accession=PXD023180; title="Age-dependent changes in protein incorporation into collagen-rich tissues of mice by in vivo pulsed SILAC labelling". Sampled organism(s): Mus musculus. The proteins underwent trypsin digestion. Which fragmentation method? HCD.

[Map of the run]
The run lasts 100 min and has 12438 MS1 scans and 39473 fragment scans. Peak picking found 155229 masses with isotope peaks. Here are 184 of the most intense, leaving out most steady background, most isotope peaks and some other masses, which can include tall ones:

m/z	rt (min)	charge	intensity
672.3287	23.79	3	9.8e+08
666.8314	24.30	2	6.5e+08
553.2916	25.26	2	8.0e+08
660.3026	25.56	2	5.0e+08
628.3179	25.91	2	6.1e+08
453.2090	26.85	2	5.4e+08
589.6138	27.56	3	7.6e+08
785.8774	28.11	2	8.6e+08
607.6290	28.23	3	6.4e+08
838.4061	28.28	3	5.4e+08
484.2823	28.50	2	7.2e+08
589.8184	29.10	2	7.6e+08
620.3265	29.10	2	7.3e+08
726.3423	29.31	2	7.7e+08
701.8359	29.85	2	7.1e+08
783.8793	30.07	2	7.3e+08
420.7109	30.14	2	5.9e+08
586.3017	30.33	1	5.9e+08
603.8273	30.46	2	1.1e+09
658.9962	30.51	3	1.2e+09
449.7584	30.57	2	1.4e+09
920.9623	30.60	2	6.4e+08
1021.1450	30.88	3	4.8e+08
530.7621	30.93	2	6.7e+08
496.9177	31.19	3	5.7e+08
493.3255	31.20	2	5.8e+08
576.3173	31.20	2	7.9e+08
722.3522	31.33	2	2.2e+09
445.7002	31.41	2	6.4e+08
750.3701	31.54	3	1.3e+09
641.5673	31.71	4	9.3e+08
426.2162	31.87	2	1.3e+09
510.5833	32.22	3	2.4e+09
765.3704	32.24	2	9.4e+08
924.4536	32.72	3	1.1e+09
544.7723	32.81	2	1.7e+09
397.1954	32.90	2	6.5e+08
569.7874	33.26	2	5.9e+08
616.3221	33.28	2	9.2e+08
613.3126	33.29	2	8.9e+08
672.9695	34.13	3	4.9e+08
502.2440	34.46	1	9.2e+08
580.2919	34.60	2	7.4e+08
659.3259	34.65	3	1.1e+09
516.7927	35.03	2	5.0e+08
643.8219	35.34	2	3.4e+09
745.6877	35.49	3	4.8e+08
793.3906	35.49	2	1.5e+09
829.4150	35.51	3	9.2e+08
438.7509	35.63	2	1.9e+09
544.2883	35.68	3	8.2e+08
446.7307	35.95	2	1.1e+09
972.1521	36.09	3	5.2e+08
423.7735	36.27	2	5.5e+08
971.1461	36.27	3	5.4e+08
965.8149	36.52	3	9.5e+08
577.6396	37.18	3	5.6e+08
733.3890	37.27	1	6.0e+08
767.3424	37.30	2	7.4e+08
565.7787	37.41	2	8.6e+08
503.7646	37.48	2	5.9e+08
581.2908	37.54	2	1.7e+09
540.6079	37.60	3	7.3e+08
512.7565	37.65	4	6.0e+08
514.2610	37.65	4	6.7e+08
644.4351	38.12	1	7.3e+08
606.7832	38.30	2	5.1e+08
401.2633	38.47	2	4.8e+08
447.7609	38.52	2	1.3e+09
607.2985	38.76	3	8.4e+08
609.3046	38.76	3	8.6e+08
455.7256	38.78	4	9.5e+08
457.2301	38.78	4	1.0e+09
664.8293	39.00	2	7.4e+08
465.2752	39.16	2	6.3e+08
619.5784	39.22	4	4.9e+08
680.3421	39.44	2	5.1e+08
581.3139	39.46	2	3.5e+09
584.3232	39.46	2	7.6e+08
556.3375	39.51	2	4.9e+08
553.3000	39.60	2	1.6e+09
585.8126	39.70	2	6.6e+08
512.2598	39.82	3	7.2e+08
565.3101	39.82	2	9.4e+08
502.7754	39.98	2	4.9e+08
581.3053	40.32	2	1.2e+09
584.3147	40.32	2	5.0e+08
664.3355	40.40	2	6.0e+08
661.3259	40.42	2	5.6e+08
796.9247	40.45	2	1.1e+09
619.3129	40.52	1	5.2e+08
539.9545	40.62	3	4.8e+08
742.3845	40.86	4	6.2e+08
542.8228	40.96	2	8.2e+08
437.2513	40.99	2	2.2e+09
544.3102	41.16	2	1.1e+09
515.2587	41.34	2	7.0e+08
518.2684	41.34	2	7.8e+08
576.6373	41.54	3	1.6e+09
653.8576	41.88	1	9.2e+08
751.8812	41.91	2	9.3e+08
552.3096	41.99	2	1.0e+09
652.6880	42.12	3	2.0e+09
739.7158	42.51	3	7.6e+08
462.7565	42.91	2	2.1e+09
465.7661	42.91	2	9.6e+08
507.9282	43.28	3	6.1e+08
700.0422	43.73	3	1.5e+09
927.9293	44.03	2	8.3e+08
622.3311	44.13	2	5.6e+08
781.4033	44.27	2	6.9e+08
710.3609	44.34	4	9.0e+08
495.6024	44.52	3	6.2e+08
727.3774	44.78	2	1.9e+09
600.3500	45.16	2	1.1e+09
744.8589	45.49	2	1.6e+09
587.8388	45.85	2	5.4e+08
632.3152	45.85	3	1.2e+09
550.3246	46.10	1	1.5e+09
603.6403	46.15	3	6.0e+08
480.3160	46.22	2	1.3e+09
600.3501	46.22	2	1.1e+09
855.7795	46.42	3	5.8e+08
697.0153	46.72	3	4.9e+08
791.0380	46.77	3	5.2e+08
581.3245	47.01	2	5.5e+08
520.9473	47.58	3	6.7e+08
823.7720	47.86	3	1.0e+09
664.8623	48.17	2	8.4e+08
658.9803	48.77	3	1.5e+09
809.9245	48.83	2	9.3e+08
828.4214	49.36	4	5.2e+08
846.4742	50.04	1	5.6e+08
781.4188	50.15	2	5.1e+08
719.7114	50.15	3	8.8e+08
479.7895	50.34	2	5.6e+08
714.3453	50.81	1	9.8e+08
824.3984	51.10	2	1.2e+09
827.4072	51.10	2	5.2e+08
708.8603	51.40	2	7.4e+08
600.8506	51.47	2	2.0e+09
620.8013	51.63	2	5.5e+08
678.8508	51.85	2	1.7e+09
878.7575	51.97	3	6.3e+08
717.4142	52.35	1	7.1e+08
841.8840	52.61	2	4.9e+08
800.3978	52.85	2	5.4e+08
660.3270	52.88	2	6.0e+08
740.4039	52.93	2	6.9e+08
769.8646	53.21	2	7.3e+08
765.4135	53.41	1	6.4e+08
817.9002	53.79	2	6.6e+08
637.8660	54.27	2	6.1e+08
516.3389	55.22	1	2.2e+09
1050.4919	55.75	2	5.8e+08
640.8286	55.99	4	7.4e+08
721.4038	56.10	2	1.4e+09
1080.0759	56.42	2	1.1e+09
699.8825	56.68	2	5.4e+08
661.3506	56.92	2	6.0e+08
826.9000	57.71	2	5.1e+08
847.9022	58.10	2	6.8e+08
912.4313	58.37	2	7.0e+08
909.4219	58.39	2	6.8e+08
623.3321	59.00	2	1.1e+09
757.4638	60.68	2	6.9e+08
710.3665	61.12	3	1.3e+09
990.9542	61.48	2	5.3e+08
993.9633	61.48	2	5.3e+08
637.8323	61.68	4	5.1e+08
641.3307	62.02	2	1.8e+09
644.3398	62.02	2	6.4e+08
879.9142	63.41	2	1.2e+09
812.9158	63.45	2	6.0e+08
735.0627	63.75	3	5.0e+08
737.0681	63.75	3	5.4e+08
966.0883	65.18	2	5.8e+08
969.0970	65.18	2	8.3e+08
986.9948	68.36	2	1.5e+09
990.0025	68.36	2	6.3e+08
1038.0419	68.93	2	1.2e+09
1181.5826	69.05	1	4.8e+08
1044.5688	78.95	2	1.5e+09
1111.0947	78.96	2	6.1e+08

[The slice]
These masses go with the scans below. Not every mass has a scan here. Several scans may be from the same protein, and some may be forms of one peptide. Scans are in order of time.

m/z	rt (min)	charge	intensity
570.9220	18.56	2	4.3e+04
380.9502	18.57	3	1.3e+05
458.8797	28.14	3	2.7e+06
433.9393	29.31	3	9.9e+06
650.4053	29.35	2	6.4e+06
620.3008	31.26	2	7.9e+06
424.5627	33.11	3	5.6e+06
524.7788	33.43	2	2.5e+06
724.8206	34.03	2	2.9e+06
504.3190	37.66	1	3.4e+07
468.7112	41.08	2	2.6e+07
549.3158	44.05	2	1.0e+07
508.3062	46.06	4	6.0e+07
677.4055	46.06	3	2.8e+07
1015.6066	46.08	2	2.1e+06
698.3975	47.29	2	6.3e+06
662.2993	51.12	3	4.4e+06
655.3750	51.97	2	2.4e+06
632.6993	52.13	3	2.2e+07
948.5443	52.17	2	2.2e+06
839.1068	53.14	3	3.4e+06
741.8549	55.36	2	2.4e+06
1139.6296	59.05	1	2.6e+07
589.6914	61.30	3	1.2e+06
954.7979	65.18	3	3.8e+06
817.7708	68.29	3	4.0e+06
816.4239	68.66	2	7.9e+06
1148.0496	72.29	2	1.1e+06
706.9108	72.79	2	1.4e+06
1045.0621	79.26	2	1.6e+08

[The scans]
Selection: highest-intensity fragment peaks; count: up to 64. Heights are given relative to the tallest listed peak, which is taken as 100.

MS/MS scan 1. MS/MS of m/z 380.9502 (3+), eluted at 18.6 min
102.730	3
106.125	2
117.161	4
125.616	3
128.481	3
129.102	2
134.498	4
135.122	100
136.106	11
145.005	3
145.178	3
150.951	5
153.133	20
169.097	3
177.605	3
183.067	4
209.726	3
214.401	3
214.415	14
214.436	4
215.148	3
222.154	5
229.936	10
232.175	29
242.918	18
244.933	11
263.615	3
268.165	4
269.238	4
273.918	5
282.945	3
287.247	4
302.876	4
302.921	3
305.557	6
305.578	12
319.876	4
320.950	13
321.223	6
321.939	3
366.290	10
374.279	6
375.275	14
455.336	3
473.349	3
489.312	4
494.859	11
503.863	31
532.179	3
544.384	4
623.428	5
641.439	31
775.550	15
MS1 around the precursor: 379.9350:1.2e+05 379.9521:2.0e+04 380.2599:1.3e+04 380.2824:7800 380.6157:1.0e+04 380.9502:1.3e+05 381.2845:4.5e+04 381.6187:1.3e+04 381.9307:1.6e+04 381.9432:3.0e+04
Fragment matches:
ion	m/z
y1 +K[Label:13C(6)]	153.133
y2 +K[Label:13C(6)]	287.247
y3 +S	374.279
y4 +V	473.349
y5 +A	544.384
y6 +P	641.439
y6²⁺	321.223
y7 +K[Label:13C(6)]	775.550
y8²⁺ +K[Label:13C(6)]	455.336
y9²⁺ +P	503.863
b2 +K[Label:13C(6)]P	232.175
b3 +K[Label:13C(6)]	366.290
b9²⁺	494.859
y1-H2O	135.122
y1-NH3	136.106
y2-H2O	269.238
y6-H2O	623.428
b2-NH3	215.148
precursor-NH3³⁺	375.275
int. PA	169.097
int. SK[Label:13C(6)]	222.154
int. PAV	268.165
int. PAVSK[Label:13C(6)]	489.312
Top candidate: K[Label:13C(6)]PK[Label:13C(6)]K[Label:13C(6)]PAVSK[Label:13C(6)]K[Label:13C(6)]
Confidence in the match: 99%
Other possibilities: none
From: Histone H1.1 (H1-1, P43275)

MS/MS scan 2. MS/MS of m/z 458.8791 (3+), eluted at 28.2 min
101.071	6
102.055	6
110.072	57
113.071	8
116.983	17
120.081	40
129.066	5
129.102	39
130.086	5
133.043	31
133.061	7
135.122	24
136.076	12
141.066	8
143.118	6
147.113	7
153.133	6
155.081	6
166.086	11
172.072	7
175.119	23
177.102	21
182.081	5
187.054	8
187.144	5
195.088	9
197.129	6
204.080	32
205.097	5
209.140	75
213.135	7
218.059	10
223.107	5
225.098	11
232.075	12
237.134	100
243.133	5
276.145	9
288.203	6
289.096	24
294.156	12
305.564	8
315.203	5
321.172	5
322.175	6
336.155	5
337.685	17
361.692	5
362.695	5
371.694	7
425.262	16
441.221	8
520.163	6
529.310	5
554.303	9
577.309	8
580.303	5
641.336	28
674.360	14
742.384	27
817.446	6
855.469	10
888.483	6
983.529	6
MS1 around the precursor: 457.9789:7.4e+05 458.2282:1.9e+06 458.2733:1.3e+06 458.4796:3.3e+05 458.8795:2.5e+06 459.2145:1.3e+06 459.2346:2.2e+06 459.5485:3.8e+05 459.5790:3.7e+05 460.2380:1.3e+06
Fragment matches:
ion	m/z
y1 +R	175.119
y2 +I	288.203
y3 +H	425.262
y3²⁺	213.135
y4 +E	554.303
y5 +S	641.336
y5²⁺	321.172
y6 +T	742.384
y6²⁺	371.694
y7 +L	855.469
y9 +GA	983.529
b2 +C[Carbamidomethyl]A	232.075
b5 +C[Carbamidomethyl]GA	520.163
a1	133.043
a2	204.080
int. AC[Carbamidomethyl]G	289.096
imm E	102.055
imm H	110.072
Top candidate: C[Carbamidomethyl]AC[Carbamidomethyl]GALTSEHIR
Confidence in the match: 99%
Other possibilities: none
From: Vitamin K-dependent protein Z (Proz, Q9CQW3)

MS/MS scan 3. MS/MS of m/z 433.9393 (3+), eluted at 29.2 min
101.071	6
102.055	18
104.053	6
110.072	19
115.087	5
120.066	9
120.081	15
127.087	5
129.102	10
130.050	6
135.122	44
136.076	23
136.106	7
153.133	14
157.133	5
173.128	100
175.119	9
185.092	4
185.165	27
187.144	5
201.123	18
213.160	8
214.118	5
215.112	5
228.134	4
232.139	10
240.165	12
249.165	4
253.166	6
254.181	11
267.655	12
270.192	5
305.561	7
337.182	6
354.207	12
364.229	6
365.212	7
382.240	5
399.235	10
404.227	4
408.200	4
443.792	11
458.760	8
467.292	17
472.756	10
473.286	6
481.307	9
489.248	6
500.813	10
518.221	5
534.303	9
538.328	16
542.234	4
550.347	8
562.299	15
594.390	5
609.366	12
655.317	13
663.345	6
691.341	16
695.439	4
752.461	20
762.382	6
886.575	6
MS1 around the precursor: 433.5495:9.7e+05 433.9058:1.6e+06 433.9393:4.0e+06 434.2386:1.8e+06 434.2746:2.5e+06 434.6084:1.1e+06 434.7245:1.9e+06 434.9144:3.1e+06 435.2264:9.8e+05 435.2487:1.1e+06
Fragment matches:
ion	m/z
y1 +K[Label:13C(6)]	153.133
y2 +T	254.181
y3 +Q	382.240
y4 +V	481.307
y5 +L	594.390
y6 +T	695.439
y7 +G	752.461
y8 +K[Label:13C(6)]	886.575
y8²⁺	443.792
y9²⁺ +N	500.813
y10²⁺ +V	550.347
b2 +SL	201.123
y1-H2O	135.122
y1-NH3	136.106
y3-H2O	364.229
y3-NH3	365.212
a2	173.128
imm Q	101.071
Top candidate: SLVNK[Label:13C(6)]GTLVQTK[Label:13C(6)]
Confidence in the match: 99%
Other possibilities: none
From: Histone H1.1 (H1-1, P43275)

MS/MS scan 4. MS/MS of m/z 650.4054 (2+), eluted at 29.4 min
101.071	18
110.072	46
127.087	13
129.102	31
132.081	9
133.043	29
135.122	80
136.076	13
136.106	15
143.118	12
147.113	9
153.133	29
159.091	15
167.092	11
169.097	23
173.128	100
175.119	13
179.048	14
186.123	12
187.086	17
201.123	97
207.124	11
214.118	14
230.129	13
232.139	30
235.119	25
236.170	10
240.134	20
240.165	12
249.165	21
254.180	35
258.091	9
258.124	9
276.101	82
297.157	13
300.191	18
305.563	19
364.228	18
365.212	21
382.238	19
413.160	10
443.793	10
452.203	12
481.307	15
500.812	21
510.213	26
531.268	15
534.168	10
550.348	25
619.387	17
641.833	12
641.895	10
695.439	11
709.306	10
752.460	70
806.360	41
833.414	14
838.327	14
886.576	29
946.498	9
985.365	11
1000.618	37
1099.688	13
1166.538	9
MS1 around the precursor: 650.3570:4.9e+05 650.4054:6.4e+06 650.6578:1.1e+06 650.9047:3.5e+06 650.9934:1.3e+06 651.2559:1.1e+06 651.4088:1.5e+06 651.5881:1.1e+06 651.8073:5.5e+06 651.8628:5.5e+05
Same neutral mass as scan 3, in a different charge state and at about the same time. Shared peaks include that scan's y3, y4, y6, y7, y8, y8²⁺, y9²⁺ and y10²⁺.
Fragment matches:
ion	m/z
y1 +K[Label:13C(6)]	153.133
y2 +T	254.180
y3 +Q	382.238
y4 +V	481.307
y6 +TL	695.439
y7 +G	752.460
y8 +K[Label:13C(6)]	886.576
y8²⁺	443.793
y9 +N	1000.618
y9²⁺	500.812
y10 +V	1099.688
y10²⁺	550.348
b2 +SL	201.123
b3 +V	300.191
y1-H2O	135.122
y1-NH3	136.106
y2-H2O	236.170
y3-H2O	364.228
y3-NH3	365.212
a2	173.128
precursor-NH3²⁺	641.895
int. VN-CO	186.123
int. VN	214.118
int. NK[Label:13C(6)]	249.165
imm Q	101.071
Top candidate: SLVNK[Label:13C(6)]GTLVQTK[Label:13C(6)]
Confidence in the match: 99%
Other possibilities: none
From: Histone H1.1 (H1-1, P43275)

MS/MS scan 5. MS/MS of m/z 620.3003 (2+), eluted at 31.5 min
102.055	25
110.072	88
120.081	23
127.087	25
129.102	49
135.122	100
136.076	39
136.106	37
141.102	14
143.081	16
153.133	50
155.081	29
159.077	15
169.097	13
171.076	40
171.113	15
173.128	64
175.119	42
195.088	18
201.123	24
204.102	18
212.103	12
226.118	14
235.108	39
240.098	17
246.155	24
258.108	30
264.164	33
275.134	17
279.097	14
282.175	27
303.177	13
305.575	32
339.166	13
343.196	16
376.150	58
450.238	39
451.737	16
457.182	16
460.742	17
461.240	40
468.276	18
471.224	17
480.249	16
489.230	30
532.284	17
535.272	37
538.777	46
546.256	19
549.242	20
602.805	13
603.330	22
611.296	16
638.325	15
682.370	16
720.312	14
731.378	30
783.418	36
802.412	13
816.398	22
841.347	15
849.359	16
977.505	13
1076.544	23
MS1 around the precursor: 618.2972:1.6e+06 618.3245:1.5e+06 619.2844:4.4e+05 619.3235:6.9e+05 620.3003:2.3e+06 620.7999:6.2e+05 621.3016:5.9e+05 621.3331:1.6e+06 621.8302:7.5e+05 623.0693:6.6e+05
Fragment matches:
ion	m/z
y1 +K[Label:13C(6)]	153.133
y2 +E	282.175
y4 +SV	468.276
y6 +VD	682.370
y7 +T	783.418
y8²⁺ +H	460.742
y9 +G	977.505
b4	457.182
y1-H2O	135.122
y1-NH3	136.106
y2-H2O	264.164
y8-H2O²⁺	451.737
y9-H2O²⁺	480.249
b8-H2O	841.347
a2	235.108
precursor-H2O²⁺	611.296
imm E	102.055
imm H	110.072
imm F	120.081
Top candidate: DFGHTVDSVEK[Label:13C(6)]
Confidence in the match: 99%
Other possibilities: none
From: Spectrin beta chain, erythrocytic (Sptb, P15508)

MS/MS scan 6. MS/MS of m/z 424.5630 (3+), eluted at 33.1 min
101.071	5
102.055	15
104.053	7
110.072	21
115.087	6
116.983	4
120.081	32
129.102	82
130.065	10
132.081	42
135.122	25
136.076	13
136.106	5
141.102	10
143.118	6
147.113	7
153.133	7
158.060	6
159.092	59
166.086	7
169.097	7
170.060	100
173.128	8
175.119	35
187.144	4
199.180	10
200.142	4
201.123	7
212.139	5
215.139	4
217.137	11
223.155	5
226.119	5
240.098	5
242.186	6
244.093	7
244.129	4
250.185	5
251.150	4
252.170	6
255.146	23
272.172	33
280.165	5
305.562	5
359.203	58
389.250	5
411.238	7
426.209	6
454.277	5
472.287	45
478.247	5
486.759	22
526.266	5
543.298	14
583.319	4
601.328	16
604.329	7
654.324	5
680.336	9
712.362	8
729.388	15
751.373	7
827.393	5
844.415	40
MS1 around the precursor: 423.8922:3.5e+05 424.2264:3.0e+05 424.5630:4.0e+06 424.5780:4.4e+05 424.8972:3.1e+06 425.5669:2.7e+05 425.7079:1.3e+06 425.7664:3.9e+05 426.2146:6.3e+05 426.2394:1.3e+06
Fragment matches:
ion	m/z
y1 +R	175.119
y2 +P	272.172
y3 +S	359.203
y4 +L	472.287
y5 +E	601.328
y6 +Q	729.388
y7 +D	844.415
y8²⁺ +K	486.759
y2-NH3	255.146
y4-H2O	454.277
y5-H2O	583.319
y6-NH3	712.362
y7-NH3	827.393
y8-NH3²⁺	478.247
b3-NH3	411.238
b4-NH3	526.266
b5-NH3	654.324
int. LS-CO	173.128
int. LS	201.123
int. LK	242.186
int. DQ	244.093
int. KD	244.129
imm Q	101.071
imm E	102.055
imm W	159.092
Top candidate: WLKDQELSPR
Confidence in the match: 99%
Other possibilities: none
From: NADH dehydrogenase [ubiquinone] 1 beta subcomplex subunit 6 (Ndufb6, Q3UIU2)

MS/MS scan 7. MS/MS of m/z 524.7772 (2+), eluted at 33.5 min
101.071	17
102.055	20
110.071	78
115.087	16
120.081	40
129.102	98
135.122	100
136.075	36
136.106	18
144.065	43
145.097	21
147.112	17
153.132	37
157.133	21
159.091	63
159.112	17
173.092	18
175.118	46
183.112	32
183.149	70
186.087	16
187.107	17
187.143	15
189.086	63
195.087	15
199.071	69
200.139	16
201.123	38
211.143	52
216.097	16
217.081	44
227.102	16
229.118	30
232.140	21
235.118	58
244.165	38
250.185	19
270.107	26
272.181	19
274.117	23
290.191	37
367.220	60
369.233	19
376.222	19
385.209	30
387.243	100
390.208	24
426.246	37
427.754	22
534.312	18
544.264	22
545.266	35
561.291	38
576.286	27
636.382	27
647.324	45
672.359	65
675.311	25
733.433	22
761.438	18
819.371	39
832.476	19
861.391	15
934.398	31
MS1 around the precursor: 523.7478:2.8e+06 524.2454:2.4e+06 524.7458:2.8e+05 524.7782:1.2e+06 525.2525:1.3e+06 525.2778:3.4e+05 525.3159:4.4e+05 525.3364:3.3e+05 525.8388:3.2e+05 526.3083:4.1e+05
Fragment matches:
ion	m/z
y1 +K[Label:13C(6)]	153.132
y2 +H	290.191
y3 +P	387.243
y4 +F	534.312
y6 +NL	761.438
y7 +A	832.476
b2 +DT	217.081
y1-H2O	135.122
y1-NH3	136.106
y2-H2O	272.181
y3-H2O	369.233
b2-H2O	199.071
b3-H2O	270.107
a2	189.086
imm H	110.071
imm F	120.081
Top candidate: DTANLFPHK[Label:13C(6)]
Confidence in the match: 99%
Other possibilities: none
From: Ceruloplasmin (Cp, Q61147)

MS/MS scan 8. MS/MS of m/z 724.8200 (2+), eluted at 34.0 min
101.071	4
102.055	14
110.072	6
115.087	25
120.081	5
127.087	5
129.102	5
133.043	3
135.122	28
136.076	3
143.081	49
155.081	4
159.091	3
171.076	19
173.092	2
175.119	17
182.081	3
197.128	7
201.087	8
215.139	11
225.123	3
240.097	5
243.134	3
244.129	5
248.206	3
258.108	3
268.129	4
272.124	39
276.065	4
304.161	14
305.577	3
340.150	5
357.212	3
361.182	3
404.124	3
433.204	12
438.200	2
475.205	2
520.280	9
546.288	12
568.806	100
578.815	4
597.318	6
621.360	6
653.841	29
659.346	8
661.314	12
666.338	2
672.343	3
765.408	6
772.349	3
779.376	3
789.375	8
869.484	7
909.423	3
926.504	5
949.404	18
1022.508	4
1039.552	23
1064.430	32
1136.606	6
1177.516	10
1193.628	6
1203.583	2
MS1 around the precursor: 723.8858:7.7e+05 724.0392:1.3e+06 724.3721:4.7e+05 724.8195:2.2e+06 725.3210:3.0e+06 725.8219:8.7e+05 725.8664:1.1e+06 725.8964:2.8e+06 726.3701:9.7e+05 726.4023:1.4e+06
Fragment matches:
ion	m/z
y1 +R	175.119
y2 +E	304.161
y3 +E	433.204
y4 +I	546.288
y5 +D	661.314
y6 +Q	789.375
y7 +C[Carbamidomethyl]	949.404
y7²⁺	475.205
y8 +D	1064.430
y9 +I	1177.516
b2 +AA	143.081
b3 +E	272.124
y6-NH3	772.349
a2	115.087
a3	244.129
int. DC[Carbamidomethyl]Q	404.124
imm Q	101.071
imm E	102.055
imm C(cam)	133.043
Top candidate: AAEIDC[Carbamidomethyl]QDIEER
Confidence in the match: 99%
Other possibilities: none
From: Spectrin beta chain, erythrocytic (Sptb, P15508)

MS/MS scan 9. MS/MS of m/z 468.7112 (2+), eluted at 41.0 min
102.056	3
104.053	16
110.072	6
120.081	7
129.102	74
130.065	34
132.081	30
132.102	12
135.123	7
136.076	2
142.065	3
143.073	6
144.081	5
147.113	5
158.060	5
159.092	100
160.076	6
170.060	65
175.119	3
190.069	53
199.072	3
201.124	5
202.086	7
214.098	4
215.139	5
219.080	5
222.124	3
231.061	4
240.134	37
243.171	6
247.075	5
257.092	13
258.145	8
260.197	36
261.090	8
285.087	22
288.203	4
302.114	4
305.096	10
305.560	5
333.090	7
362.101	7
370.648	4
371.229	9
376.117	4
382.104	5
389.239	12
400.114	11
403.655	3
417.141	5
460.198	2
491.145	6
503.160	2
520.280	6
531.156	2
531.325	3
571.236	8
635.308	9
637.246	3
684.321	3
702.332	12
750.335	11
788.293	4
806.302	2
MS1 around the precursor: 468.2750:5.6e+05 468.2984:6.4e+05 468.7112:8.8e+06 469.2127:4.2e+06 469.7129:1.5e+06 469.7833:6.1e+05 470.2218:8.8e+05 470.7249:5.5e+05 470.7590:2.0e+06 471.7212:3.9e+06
Fragment matches:
ion	m/z
y1 +K	147.113
y2 +I	260.197
y3 +E	389.239
y5 +MD	635.308
b2 +DW	302.114
y1-H2O	129.102
y2-NH3	243.171
y3-H2O	371.229
precursor-NH3²⁺	460.198
int. MDE	376.117
imm E	102.056
imm M	104.053
imm W	159.092
Top candidate: DWMDEIK
Confidence in the match: 25%
Other possibilities: WDMDEIK (confidence 15%); DWDMEIK (confidence 5%)
From: Spectrin beta chain, erythrocytic (Sptb, P15508), if the peptide is right

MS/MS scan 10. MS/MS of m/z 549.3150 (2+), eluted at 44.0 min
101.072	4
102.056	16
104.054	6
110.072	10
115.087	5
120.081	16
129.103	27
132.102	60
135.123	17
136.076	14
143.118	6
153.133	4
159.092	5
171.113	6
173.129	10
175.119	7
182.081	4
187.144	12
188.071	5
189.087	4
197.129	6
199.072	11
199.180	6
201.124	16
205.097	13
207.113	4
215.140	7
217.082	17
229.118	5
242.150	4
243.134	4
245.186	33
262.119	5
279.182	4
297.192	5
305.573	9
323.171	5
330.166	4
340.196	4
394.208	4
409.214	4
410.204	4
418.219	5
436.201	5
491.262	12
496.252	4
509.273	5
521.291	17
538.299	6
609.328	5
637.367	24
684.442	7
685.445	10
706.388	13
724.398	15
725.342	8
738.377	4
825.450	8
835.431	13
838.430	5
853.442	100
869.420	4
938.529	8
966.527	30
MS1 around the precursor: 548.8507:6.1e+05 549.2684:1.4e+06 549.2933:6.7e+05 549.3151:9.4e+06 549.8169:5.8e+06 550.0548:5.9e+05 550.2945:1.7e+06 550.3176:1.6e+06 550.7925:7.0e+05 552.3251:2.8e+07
Fragment matches:
ion	m/z
y1 +I	132.102
y2 +L	245.186
b3 +KPA	297.192
b6 +GPS	538.299
b7 +V	637.367
b8 +S	724.398
b9 +E	853.442
b10 +L	966.527
b3-H2O	279.182
b8-H2O	706.388
b9-H2O	835.431
b9-H2O²⁺	418.219
a9	825.450
a10	938.529
int. SE-CO	189.087
int. SE-H2O	199.072
int. EL-CO	215.140
int. SE	217.082
int. EL	243.134
int. PAGP	323.171
int. SEL	330.166
int. PAGPS	410.204
int. PAGPSV	509.273
imm E	102.056
Top candidate: KPAGPSVSELI
Confidence in the match: 99%
Other possibilities: none
From: Histone H1.1 (H1-1, P43275)

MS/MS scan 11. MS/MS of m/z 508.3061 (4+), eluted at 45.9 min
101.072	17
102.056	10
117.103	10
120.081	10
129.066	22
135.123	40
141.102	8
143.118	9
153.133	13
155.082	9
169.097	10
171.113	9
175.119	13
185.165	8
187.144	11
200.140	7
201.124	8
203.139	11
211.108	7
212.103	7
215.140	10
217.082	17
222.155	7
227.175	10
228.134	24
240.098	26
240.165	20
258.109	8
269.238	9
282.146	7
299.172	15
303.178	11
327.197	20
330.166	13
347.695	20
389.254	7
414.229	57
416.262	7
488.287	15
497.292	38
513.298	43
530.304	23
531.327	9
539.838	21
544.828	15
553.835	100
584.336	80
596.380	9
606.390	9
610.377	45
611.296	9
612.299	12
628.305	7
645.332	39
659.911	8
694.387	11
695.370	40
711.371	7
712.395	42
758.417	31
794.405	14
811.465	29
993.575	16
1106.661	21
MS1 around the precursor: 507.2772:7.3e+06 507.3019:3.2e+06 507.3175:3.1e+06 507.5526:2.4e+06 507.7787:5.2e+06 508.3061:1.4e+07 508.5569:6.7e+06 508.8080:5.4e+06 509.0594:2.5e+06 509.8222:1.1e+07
Fragment matches:
ion	m/z
y1 +K[Label:13C(6)]	153.133
y2 +S	240.165
y3 +S	327.197
y4 +S	414.229
y5 +V	513.298
y6 +A	584.336
y7 +Q	712.395
y8 +V	811.465
b2 +K[Label:13C(6)]K[Label:13C(6)]	269.238
b2²⁺	135.123
b8²⁺	389.254
b10 +SE	993.575
b10²⁺	497.292
b11 +L	1106.661
b11²⁺	553.835
b12²⁺ +I	610.377
b13²⁺ +V	659.911
y2-H2O	222.155
y7-H2O	694.387
y7-NH3	695.370
y7-H2O²⁺	347.695
b10-H2O²⁺	488.287
b11-H2O²⁺	544.828
int. AG	129.066
int. PA-CO	141.102
int. AV-CO	143.118
int. GP	155.082
int. PA	169.097
int. AV	171.113
int. VQ-CO	200.140
int. SE	217.082
int. LI	227.175
int. VQ	228.134
int. VQA	299.172
int. SEL	330.166
imm Q	101.072
imm E	102.056
Top candidate: K[Label:13C(6)]K[Label:13C(6)]PAGPSVSELIVQAVSSSK[Label:13C(6)]
Confidence in the match: 99%
Other possibilities: none
From: Histone H1.1 (H1-1, P43275)

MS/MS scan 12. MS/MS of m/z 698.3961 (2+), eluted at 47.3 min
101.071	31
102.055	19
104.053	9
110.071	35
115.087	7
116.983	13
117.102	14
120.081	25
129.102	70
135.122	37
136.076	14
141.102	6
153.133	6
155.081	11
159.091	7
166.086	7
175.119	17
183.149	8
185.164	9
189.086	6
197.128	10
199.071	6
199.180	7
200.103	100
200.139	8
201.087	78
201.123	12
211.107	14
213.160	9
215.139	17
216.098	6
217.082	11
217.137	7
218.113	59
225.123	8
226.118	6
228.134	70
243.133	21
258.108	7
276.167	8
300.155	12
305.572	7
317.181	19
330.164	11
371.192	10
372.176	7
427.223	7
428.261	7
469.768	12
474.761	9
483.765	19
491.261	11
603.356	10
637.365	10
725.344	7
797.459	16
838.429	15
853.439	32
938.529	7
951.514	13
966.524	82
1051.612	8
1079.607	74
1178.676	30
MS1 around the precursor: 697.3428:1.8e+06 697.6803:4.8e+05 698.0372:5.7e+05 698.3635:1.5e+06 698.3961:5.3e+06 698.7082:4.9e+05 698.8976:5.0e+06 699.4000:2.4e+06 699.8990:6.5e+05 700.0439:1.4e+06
Against scan 10, this peptide measures about 298.16 Da heavier. Shared peaks include that scan's b7, b9 and b10.
Fragment matches:
ion	m/z
y2 +QA	218.113
y3 +V	317.181
b7	637.365
b9 +SE	853.439
b9²⁺	427.223
b10 +L	966.524
b10²⁺	483.765
b11 +I	1079.607
b12 +V	1178.676
y2-H2O	200.103
y2-NH3	201.087
y3-NH3	300.155
b10-H2O²⁺	474.761
a10	938.529
a11	1051.612
int. PAG	226.118
int. SEL	330.164
int. PSVS	371.192
imm Q	101.071
imm E	102.055
Top candidate: KPAGPSVSELIVQA
Confidence in the match: 90%
Other possibilities: none
From: Histone H1.1 (H1-1, P43275)

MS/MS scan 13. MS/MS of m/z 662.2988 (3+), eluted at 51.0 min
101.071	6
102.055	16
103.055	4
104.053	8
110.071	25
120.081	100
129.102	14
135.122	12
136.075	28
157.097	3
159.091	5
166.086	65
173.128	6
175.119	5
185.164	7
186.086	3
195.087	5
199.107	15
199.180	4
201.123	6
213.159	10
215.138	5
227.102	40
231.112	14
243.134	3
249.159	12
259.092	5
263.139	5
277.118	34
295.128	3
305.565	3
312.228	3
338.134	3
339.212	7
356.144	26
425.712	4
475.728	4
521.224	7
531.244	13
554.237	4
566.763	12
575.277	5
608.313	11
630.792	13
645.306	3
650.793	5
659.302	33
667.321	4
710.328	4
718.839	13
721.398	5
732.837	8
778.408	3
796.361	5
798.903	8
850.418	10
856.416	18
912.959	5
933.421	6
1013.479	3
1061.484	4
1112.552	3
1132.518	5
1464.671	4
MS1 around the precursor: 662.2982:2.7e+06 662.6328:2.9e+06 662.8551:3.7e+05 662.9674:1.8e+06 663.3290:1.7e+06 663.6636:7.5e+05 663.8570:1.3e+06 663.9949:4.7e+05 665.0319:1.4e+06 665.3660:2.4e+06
Fragment matches:
ion	m/z
y1 +F	166.086
y2 +E	295.128
y4 +PE	521.224
b2 +GV	157.097
b5 +MEH	554.237
b6 +L	667.321
b7 +E	796.361
b8 +H	933.421
b9 +Q	1061.484
b9²⁺	531.244
b10 +A	1132.518
b10²⁺	566.763
b11²⁺ +Q	630.792
b12²⁺ +G	659.302
b13 +F	1464.671
b13²⁺	732.837
y2-H2O	277.118
b12-NH3²⁺	650.793
a2	129.102
int. QG	186.086
int. PE-CO	199.107
int. LE-CO	215.138
int. PE	227.102
int. LE	243.134
int. EE	259.092
int. PEE-H2O	338.134
int. PEE	356.144
imm Q	101.071
imm E	102.055
imm M	104.053
imm H	110.071
imm F	120.081
Top candidate: GVMEHLEHQAQGFPEEF
Confidence in the match: 99%
Other possibilities: none
From: Spectrin beta chain, erythrocytic (Sptb, P15508)

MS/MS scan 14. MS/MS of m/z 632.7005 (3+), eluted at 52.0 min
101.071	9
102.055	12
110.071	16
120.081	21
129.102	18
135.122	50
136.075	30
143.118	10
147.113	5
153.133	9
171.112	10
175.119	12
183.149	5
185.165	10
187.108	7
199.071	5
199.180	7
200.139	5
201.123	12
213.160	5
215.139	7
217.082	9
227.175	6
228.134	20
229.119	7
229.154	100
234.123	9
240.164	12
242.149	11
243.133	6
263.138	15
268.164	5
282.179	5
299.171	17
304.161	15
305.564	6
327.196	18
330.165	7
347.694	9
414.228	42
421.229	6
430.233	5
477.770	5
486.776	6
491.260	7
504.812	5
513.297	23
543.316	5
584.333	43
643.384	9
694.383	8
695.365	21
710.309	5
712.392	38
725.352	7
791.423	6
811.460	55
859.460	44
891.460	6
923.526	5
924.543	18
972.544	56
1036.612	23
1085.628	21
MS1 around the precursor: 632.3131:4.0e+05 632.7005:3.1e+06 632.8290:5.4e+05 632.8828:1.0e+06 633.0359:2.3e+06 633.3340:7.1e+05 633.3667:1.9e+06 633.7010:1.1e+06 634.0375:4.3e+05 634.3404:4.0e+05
Against scan 11, the neutral mass is about 134.12 Da lighter. The peaks in common include scan 11's y1, y2, y3, y4, y5, y6, y7 and y8. Moved by the same mass, divided by the ion's charge: scan 11's b10 to 859.460 (b9 here), b10²⁺ to 430.233 (b9²⁺ here), b11 to 972.544 (b10 here), b11²⁺ to 486.776 (b10²⁺ here), b12²⁺ to 543.316 (b11²⁺ here).
Fragment matches:
ion	m/z
y1 +K[Label:13C(6)]	153.133
y2 +S	240.164
y3 +S	327.196
y4 +S	414.228
y5 +V	513.297
y6 +A	584.333
y7 +Q	712.392
y8 +V	811.460
y9 +I	924.543
b7	643.384
b9 +SE	859.460
b9²⁺	430.233
b10 +L	972.544
b10²⁺	486.776
b11 +I	1085.628
b11²⁺	543.316
y1-H2O	135.122
y7-H2O	694.383
y7-NH3	695.365
y7-H2O²⁺	347.694
b9-H2O²⁺	421.229
b10-H2O²⁺	477.770
int. AV-CO	143.118
int. AV	171.112
int. IV-CO	185.165
int. SV	187.108
int. SE-H2O	199.071
int. LI-CO	199.180
int. VQ-CO	200.139
int. IV	213.160
int. EL-CO	215.139
int. SE	217.082
int. LI	227.175
int. VQ	228.134
int. EL	243.133
int. VQA	299.171
int. SEL	330.165
imm Q	101.071
imm E	102.055
Top candidate: K[Label:13C(6)]PAGPSVSELIVQAVSSSK[Label:13C(6)]
Confidence in the match: 99%
Other possibilities: none
From: Histone H1.1 (H1-1, P43275)

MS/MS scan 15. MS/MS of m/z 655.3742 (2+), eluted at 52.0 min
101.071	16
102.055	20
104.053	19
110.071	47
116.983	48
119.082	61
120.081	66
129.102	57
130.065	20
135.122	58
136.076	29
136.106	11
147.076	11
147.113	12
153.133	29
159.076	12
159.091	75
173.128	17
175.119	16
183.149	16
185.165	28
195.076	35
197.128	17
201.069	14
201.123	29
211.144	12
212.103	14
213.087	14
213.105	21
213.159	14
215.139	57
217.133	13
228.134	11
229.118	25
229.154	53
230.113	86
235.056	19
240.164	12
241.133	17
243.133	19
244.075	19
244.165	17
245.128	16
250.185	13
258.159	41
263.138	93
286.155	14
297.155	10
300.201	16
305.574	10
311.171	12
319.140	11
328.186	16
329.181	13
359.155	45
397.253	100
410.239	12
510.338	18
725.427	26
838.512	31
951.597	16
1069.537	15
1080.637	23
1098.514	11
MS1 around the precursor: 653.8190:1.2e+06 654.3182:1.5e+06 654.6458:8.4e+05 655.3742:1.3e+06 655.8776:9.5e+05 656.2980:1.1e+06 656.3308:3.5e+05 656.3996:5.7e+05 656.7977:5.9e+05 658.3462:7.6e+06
Fragment matches:
ion	m/z
y1 +K[Label:13C(6)]	153.133
y2 +F	300.201
y3 +P	397.253
y4 +L	510.338
y6 +SQ	725.427
y7 +L	838.512
y8 +I	951.597
y9 +E	1080.637
b2 +TQ	230.113
b3 +E	359.155
y1-H2O	135.122
y1-NH3	136.106
b2-H2O	212.103
b2-NH3	213.087
int. LSQ-H2O	311.171
int. LSQ	329.181
imm Q	101.071
imm E	102.055
imm F	120.081
Top candidate: TQEILSQLPFK[Label:13C(6)]
Confidence in the match: 99%
Other possibilities: none
From: Glutaredoxin-1 (Glrx, Q9QUH0)

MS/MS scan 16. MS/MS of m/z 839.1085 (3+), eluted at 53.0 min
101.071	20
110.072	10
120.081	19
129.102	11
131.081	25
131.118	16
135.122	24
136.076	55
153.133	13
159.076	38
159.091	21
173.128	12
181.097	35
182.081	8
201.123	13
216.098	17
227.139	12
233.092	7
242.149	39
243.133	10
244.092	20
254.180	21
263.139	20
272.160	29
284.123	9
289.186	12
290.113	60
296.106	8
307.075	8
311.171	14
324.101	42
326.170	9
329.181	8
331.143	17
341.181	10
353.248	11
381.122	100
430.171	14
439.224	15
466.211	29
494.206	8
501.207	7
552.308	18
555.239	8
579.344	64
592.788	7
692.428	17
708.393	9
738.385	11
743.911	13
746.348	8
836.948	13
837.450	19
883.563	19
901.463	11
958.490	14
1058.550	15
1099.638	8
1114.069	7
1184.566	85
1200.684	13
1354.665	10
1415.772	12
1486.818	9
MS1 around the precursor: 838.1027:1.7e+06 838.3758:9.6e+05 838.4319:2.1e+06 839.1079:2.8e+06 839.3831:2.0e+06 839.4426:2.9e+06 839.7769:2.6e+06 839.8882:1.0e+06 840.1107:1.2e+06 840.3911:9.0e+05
Fragment matches:
ion	m/z
y1 +K[Label:13C(6)]	153.133
y2 +T	254.180
y3 +V	353.248
y5 +PE	579.344
y6 +L	692.428
y8 +GK[Label:13C(6)]	883.563
y10 +TD	1099.638
y11 +T	1200.684
y13 +SQ	1415.772
y13²⁺	708.393
y14 +A	1486.818
y14²⁺	743.911
y15²⁺ +W	836.948
y16²⁺ +E	901.463
y17²⁺ +N	958.490
y19²⁺ +SI	1058.550
b2 +SA	159.076
b3 +L	272.160
y1-H2O	135.122
y20-NH3²⁺	1114.069
a2	131.081
int. LQS-H2O	311.171
int. PEV	326.170
int. LQS	329.181
int. NEW	430.171
int. NEWA	501.207
imm Q	101.071
imm W	159.091
y15²⁺ M+1	837.450
Top candidate: SALQSINEWASQTTDGK[Label:13C(6)]LPEVTK[Label:13C(6)]
Confidence in the match: 99%
Other possibilities: none
From: Serpin H1 (Serpinh1, P19324)

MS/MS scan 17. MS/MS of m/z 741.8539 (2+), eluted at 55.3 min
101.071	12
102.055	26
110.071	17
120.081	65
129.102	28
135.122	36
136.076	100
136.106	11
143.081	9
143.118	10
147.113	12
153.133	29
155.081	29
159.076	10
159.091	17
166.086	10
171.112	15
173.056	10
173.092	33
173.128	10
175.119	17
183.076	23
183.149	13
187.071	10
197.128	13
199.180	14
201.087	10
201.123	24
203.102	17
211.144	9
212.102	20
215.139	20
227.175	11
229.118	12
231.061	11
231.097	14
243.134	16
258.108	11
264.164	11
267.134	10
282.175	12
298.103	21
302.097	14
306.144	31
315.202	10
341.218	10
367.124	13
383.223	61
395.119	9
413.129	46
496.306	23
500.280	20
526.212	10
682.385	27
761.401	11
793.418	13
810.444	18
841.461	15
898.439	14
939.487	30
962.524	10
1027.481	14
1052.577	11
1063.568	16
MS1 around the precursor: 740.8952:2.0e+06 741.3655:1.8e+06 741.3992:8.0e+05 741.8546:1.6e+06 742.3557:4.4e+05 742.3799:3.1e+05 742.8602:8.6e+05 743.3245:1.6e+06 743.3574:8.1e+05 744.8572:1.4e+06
Fragment matches:
ion	m/z
y1 +K[Label:13C(6)]	153.133
y2 +E	282.175
y3 +T	383.223
y4 +I	496.306
y5 +W	682.385
y6 +Q	810.444
y7 +E	939.487
y8 +L	1052.577
b2 +EA	201.087
y1-H2O	135.122
y1-NH3	136.106
y2-H2O	264.164
y6-NH3	793.418
b2-H2O	183.076
b3-H2O	298.103
b4-H2O	413.129
b5-H2O	526.212
a1	102.055
a2	173.092
int. ADD	302.097
imm Q	101.071
imm W	159.091
Top candidate: EADDLEQWITEK[Label:13C(6)]
Confidence in the match: 99%
Other possibilities: none
From: Spectrin beta chain, erythrocytic (Sptb, P15508)

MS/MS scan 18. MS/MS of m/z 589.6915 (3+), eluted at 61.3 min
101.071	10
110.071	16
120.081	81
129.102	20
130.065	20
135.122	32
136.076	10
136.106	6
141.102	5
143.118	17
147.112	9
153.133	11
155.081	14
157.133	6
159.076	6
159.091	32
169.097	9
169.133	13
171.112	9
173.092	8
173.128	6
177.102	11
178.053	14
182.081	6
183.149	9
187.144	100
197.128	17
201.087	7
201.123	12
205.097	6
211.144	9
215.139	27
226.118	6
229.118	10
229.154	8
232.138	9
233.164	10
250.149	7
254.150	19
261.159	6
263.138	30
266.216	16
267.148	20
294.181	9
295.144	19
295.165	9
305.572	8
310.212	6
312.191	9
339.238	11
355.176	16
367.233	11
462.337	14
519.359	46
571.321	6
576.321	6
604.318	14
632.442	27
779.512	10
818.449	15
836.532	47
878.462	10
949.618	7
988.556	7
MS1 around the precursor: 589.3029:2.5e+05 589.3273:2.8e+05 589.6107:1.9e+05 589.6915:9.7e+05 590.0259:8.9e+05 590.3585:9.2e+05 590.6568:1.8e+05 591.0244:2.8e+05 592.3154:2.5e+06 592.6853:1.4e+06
Fragment matches:
ion	m/z
y1 +K[Label:13C(6)]	153.133
y2 +I	266.216
y3²⁺ +V	183.149
y4 +P	462.337
y5 +G	519.359
y6 +L	632.442
y7 +F	779.512
y8 +G	836.532
y9 +L	949.618
b2 +TI	215.139
b7	818.449
b9 +LG	988.556
y1-H2O	135.122
y1-NH3	136.106
b2-H2O	197.128
a2	187.144
int. PA-CO	141.102
int. LG-CO	143.118
int. GP	155.081
int. PA	169.097
int. LG	171.112
int. GF-CO	177.102
int. ID-CO	201.123
int. GF	205.097
int. ID	229.118
int. FL-CO	233.164
int. DK[Label:13C(6)]	250.149
int. GPV	254.150
int. FL	261.159
int. PVI	310.212
int. PAW	355.176
int. LGPV	367.233
imm F	120.081
imm W	159.091
Top candidate: TIDK[Label:13C(6)]PAWLGFLGPVIK[Label:13C(6)]
Confidence in the match: 99%
Other possibilities: none
From: Ceruloplasmin (Cp, Q61147)

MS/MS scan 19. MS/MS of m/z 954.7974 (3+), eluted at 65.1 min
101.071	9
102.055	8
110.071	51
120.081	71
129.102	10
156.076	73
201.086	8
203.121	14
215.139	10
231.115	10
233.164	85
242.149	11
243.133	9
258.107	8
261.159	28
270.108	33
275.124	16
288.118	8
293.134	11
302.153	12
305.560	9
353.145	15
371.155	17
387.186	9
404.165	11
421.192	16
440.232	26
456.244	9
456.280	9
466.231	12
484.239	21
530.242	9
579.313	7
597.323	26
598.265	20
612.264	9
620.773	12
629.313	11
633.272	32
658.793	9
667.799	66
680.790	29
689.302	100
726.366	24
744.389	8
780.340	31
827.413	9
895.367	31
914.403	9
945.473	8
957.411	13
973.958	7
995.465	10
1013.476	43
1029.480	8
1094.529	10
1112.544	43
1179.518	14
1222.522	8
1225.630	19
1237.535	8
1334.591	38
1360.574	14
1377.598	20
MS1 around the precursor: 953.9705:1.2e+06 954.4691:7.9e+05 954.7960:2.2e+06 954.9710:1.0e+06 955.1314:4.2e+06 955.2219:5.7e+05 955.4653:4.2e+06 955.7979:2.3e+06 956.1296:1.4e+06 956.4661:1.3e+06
Fragment matches:
ion	m/z
y1 +H	156.076
y2 +H	293.134
y3 +Q	421.192
y5 +PD	633.272
y6 +F	780.340
y7 +D	895.367
y11	1377.598
y11²⁺	689.302
b2 +IF	261.159
b7	744.389
y2-H2O	275.124
y3-NH3	404.165
y11-NH3	1360.574
y11-NH3²⁺	680.790
a2	233.164
int. TI	215.139
int. LE	243.133
int. PGD	270.108
int. ETG	288.118
int. PGDT	371.155
int. GDTI	387.186
int. PGDTI	484.239
int. PGDTIL	597.323
int. PPMR[Deamidated]D	598.265
imm Q	101.071
imm E	102.055
imm H	110.071
imm F	120.081
Top candidate: IFPGDTILETGEVIPPMR[Deamidated]DFPDQHH
Confidence in the match: 40%
Other possibilities: none
From: NADH dehydrogenase [ubiquinone] 1 beta subcomplex subunit 6 (Ndufb6, Q3UIU2), if the peptide is right

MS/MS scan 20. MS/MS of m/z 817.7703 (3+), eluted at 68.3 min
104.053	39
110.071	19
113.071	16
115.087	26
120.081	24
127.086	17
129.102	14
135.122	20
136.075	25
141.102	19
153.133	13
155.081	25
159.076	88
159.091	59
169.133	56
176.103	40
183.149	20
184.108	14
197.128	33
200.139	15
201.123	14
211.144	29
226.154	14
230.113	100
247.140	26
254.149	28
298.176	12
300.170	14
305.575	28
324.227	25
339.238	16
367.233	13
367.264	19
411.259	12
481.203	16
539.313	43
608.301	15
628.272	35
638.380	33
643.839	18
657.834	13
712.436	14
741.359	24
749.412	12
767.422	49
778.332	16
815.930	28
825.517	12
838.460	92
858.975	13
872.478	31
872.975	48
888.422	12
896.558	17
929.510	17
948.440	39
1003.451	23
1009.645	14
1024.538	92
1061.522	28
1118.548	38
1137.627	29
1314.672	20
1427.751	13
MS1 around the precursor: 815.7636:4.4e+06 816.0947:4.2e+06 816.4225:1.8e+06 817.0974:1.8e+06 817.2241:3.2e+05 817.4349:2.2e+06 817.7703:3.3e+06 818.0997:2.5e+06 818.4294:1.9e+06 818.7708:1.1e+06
Fragment matches:
ion	m/z
y1 +K[Label:13C(6)]	153.133
y3 +TI	367.264
y5 +GD	539.313
y6 +V	638.380
y7 +E	767.422
y8 +A	838.460
y9 +W	1024.538
y10 +I	1137.627
b2 +GP	155.081
b7	778.332
b9 +GI	948.440
b10 +L	1061.522
b11 +G	1118.548
b12²⁺ +P	608.301
b13 +V	1314.672
b13²⁺	657.834
b14 +I	1427.751
y1-H2O	135.122
y7-H2O	749.412
a2	127.086
int. GPV	254.149
int. LGPV	367.233
imm H	110.071
imm W	159.091
Top candidate: GPDEEHLGILGPVIWAEVGDTIK[Label:13C(6)]
Confidence in the match: 99%
Other possibilities: none
From: Ceruloplasmin (Cp, Q61147)

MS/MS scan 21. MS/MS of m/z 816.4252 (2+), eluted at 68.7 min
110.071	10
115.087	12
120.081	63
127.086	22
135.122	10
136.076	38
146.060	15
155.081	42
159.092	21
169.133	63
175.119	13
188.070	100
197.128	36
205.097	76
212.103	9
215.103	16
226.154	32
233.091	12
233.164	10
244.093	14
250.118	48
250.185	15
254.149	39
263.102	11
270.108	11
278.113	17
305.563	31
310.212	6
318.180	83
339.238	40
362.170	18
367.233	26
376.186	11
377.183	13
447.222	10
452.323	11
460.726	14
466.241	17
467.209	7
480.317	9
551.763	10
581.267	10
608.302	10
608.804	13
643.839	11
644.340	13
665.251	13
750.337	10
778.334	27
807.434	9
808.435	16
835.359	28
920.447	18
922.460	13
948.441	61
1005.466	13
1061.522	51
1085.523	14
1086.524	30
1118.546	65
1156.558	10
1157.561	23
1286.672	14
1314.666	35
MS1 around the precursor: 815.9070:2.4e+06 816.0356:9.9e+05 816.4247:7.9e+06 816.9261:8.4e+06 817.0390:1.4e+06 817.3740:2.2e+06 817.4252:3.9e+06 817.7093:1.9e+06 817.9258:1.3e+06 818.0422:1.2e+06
Relative to scan 20, this peptide measures about 819.45 Da lighter. The peaks in common include scan 20's b2, b7, b9, b10, b11, b12²⁺ and b13. Shifted by that mass: that scan's y10 to 318.180 (y2 here).
Fragment matches:
ion	m/z
y1 +W	205.097
y2 +I	318.180
b2 +GP	155.081
b3 +D	270.108
b6 +EEH	665.251
b7 +L	778.334
b8 +G	835.359
b9 +I	948.441
b10 +L	1061.522
b11 +G	1118.546
b12²⁺ +P	608.302
b13 +V	1314.666
a2	127.086
a7	750.337
a9	920.447
a13	1286.672
int. GPV	254.149
int. PVI	310.212
int. LGPV	367.233
imm H	110.071
imm W	159.092
b12²⁺ M+1	608.804
Top candidate: GPDEEHLGILGPVIW
Confidence in the match: 99%
Other possibilities: none
From: Ceruloplasmin (Cp, Q61147)

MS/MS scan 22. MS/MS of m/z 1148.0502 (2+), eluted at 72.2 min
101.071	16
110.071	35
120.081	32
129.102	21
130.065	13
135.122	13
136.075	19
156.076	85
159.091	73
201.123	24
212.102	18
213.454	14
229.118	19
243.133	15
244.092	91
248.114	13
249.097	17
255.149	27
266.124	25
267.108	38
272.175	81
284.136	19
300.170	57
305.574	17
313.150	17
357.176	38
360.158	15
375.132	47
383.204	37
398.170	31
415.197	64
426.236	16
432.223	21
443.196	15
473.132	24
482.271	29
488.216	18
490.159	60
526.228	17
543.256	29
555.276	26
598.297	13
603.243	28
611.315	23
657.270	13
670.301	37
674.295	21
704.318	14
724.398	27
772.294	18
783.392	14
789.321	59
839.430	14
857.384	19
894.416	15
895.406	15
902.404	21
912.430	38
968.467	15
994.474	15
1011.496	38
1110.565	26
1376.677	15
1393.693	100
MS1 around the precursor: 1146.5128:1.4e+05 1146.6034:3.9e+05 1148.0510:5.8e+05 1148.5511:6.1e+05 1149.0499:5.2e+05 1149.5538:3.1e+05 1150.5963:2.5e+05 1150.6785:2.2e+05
Fragment matches:
ion	m/z
y1 +H	156.076
y2 +Q	284.136
y3 +V	383.204
y4 +V	482.271
y5 +E	611.315
y6 +L	724.398
y7 +D	839.430
y8 +E	968.467
y12	1393.693
b2 +WL	300.170
b3 +D	415.197
b4 +Q	543.256
b5 +M	674.295
b6 +D	789.321
b7 +I	902.404
y2-H2O	266.124
y2-NH3	267.108
y12-NH3	1376.677
b4-NH3	526.228
b5-NH3	657.270
b6-NH3	772.294
a2	272.175
int. LD-CO	201.123
int. PN	212.102
int. LD	229.118
int. LE	243.133
int. DQ	244.092
int. PNT	313.150
int. LDQ	357.176
int. MDI	360.158
int. DQM	375.132
int. IPNT	426.236
int. LDQM	488.216
int. DQMD	490.159
int. PNTLE	555.276
int. PNTLED	670.301
imm Q	101.071
imm H	110.071
imm W	159.091
Top candidate: WLDQMDIPNTLEDLEVVQH
Confidence in the match: 99%
Other possibilities: none
From: Spectrin beta chain, erythrocytic (Sptb, P15508)

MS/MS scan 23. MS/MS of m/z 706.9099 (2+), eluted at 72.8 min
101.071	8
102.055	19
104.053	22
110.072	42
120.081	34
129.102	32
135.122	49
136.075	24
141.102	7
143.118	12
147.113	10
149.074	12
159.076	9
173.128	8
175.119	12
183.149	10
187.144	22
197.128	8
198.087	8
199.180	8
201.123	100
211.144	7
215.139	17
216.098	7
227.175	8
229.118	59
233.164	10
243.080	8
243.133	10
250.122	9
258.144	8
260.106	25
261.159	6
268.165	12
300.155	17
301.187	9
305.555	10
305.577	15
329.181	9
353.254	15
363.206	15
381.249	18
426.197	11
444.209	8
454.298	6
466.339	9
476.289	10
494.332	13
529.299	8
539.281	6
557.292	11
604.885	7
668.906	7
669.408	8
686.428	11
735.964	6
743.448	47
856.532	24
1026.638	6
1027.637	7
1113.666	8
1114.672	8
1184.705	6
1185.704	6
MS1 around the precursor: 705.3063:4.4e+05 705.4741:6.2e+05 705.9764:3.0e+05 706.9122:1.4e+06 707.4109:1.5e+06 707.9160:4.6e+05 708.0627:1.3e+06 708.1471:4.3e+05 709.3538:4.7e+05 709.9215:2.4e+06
Fragment matches:
ion	m/z
y1 +K	147.113
y2 +C	250.122
y3 +L	363.206
y4 +I	476.289
y6 +PL	686.428
y7 +G	743.448
y8 +I	856.532
y10 +GL	1026.638
y11 +S	1113.666
y12 +A	1184.705
b2 +DI	229.118
b3 +A	300.155
b5 +SG	444.209
b6 +L	557.292
y1-H2O	129.102
b5-H2O	426.197
b6-H2O	539.281
a2	201.123
a6	529.299
int. ASG-H2O	198.087
int. ASG	216.098
int. SGL	258.144
int. IGP	268.165
int. IASG	329.181
int. LIGP	381.249
y10 M+1	1027.637
y11 M+1	1114.672
y12 M+1	1185.704
Top candidate: DIASGLIGPLILCK
Confidence in the match: 99%
Other possibilities: none
From: Ceruloplasmin (Cp, Q61147)

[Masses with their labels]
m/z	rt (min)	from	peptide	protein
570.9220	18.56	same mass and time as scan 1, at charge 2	K[Label:13C(6)]PK[Label:13C(6)]K[Label:13C(6)]PAVSK[Label:13C(6)]K[Label:13C(6)]	H1-1
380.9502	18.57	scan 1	K[Label:13C(6)]PK[Label:13C(6)]K[Label:13C(6)]PAVSK[Label:13C(6)]K[Label:13C(6)]	H1-1
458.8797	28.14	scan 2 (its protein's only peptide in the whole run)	C[Carbamidomethyl]AC[Carbamidomethyl]GALTSEHIR	Proz (rests on one peptide)
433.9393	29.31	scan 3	SLVNK[Label:13C(6)]GTLVQTK[Label:13C(6)]	H1-1
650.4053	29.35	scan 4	SLVNK[Label:13C(6)]GTLVQTK[Label:13C(6)]	H1-1
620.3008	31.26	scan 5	DFGHTVDSVEK[Label:13C(6)]	Sptb
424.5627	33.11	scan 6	WLKDQELSPR	Ndufb6
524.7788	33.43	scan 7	DTANLFPHK[Label:13C(6)]	Cp
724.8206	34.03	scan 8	AAEIDC[Carbamidomethyl]QDIEER	Sptb
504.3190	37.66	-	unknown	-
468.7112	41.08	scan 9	DWMDEIK (only a guess)	Sptb, if the peptide is right
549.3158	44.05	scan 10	KPAGPSVSELI	H1-1
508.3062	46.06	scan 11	K[Label:13C(6)]K[Label:13C(6)]PAGPSVSELIVQAVSSSK[Label:13C(6)]	H1-1
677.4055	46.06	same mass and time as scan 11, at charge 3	K[Label:13C(6)]K[Label:13C(6)]PAGPSVSELIVQAVSSSK[Label:13C(6)]	H1-1
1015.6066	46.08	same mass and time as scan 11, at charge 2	K[Label:13C(6)]K[Label:13C(6)]PAGPSVSELIVQAVSSSK[Label:13C(6)]	H1-1
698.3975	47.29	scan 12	KPAGPSVSELIVQA	H1-1
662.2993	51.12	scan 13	GVMEHLEHQAQGFPEEF	Sptb
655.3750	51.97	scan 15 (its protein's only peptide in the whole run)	TQEILSQLPFK[Label:13C(6)]	Glrx (rests on one peptide)
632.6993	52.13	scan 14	K[Label:13C(6)]PAGPSVSELIVQAVSSSK[Label:13C(6)]	H1-1
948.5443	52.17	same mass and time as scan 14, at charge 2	K[Label:13C(6)]PAGPSVSELIVQAVSSSK[Label:13C(6)]	H1-1
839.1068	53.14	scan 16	SALQSINEWASQTTDGK[Label:13C(6)]LPEVTK[Label:13C(6)]	Serpinh1
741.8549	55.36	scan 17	EADDLEQWITEK[Label:13C(6)]	Sptb
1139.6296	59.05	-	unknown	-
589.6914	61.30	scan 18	TIDK[Label:13C(6)]PAWLGFLGPVIK[Label:13C(6)]	Cp
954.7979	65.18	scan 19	IFPGDTILETGEVIPPMR[Deamidated]DFPDQHH (only a guess)	Ndufb6, if the peptide is right
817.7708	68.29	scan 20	GPDEEHLGILGPVIWAEVGDTIK[Label:13C(6)]	Cp
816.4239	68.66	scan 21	GPDEEHLGILGPVIW	Cp
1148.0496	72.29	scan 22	WLDQMDIPNTLEDLEVVQH	Sptb
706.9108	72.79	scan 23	DIASGLIGPLILCK	Cp
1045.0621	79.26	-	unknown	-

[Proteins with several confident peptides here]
- Scans 1, 3, 4, 10, 11, 12 and 14: 6 peptides of Histone H1.1 (H1-1, P43275). These scans cover residues 35-54, 88-99 and 152-161 of its 213 residues.
- Scans 5, 8, 13, 17 and 22: 5 peptides of Spectrin beta chain, erythrocytic (Sptb, P15508). These scans cover residues 789-805, 862-880, 1539-1550, 1690-1701 and 2027-2037 of its 2128 residues. Scan 9 may belong here too.
- Scans 7, 18, 20, 21 and 23: 5 peptides of Ceruloplasmin (Cp, Q61147). These scans cover residues 83-98, 187-200, 439-461 and 668-676 of its 1061 residues.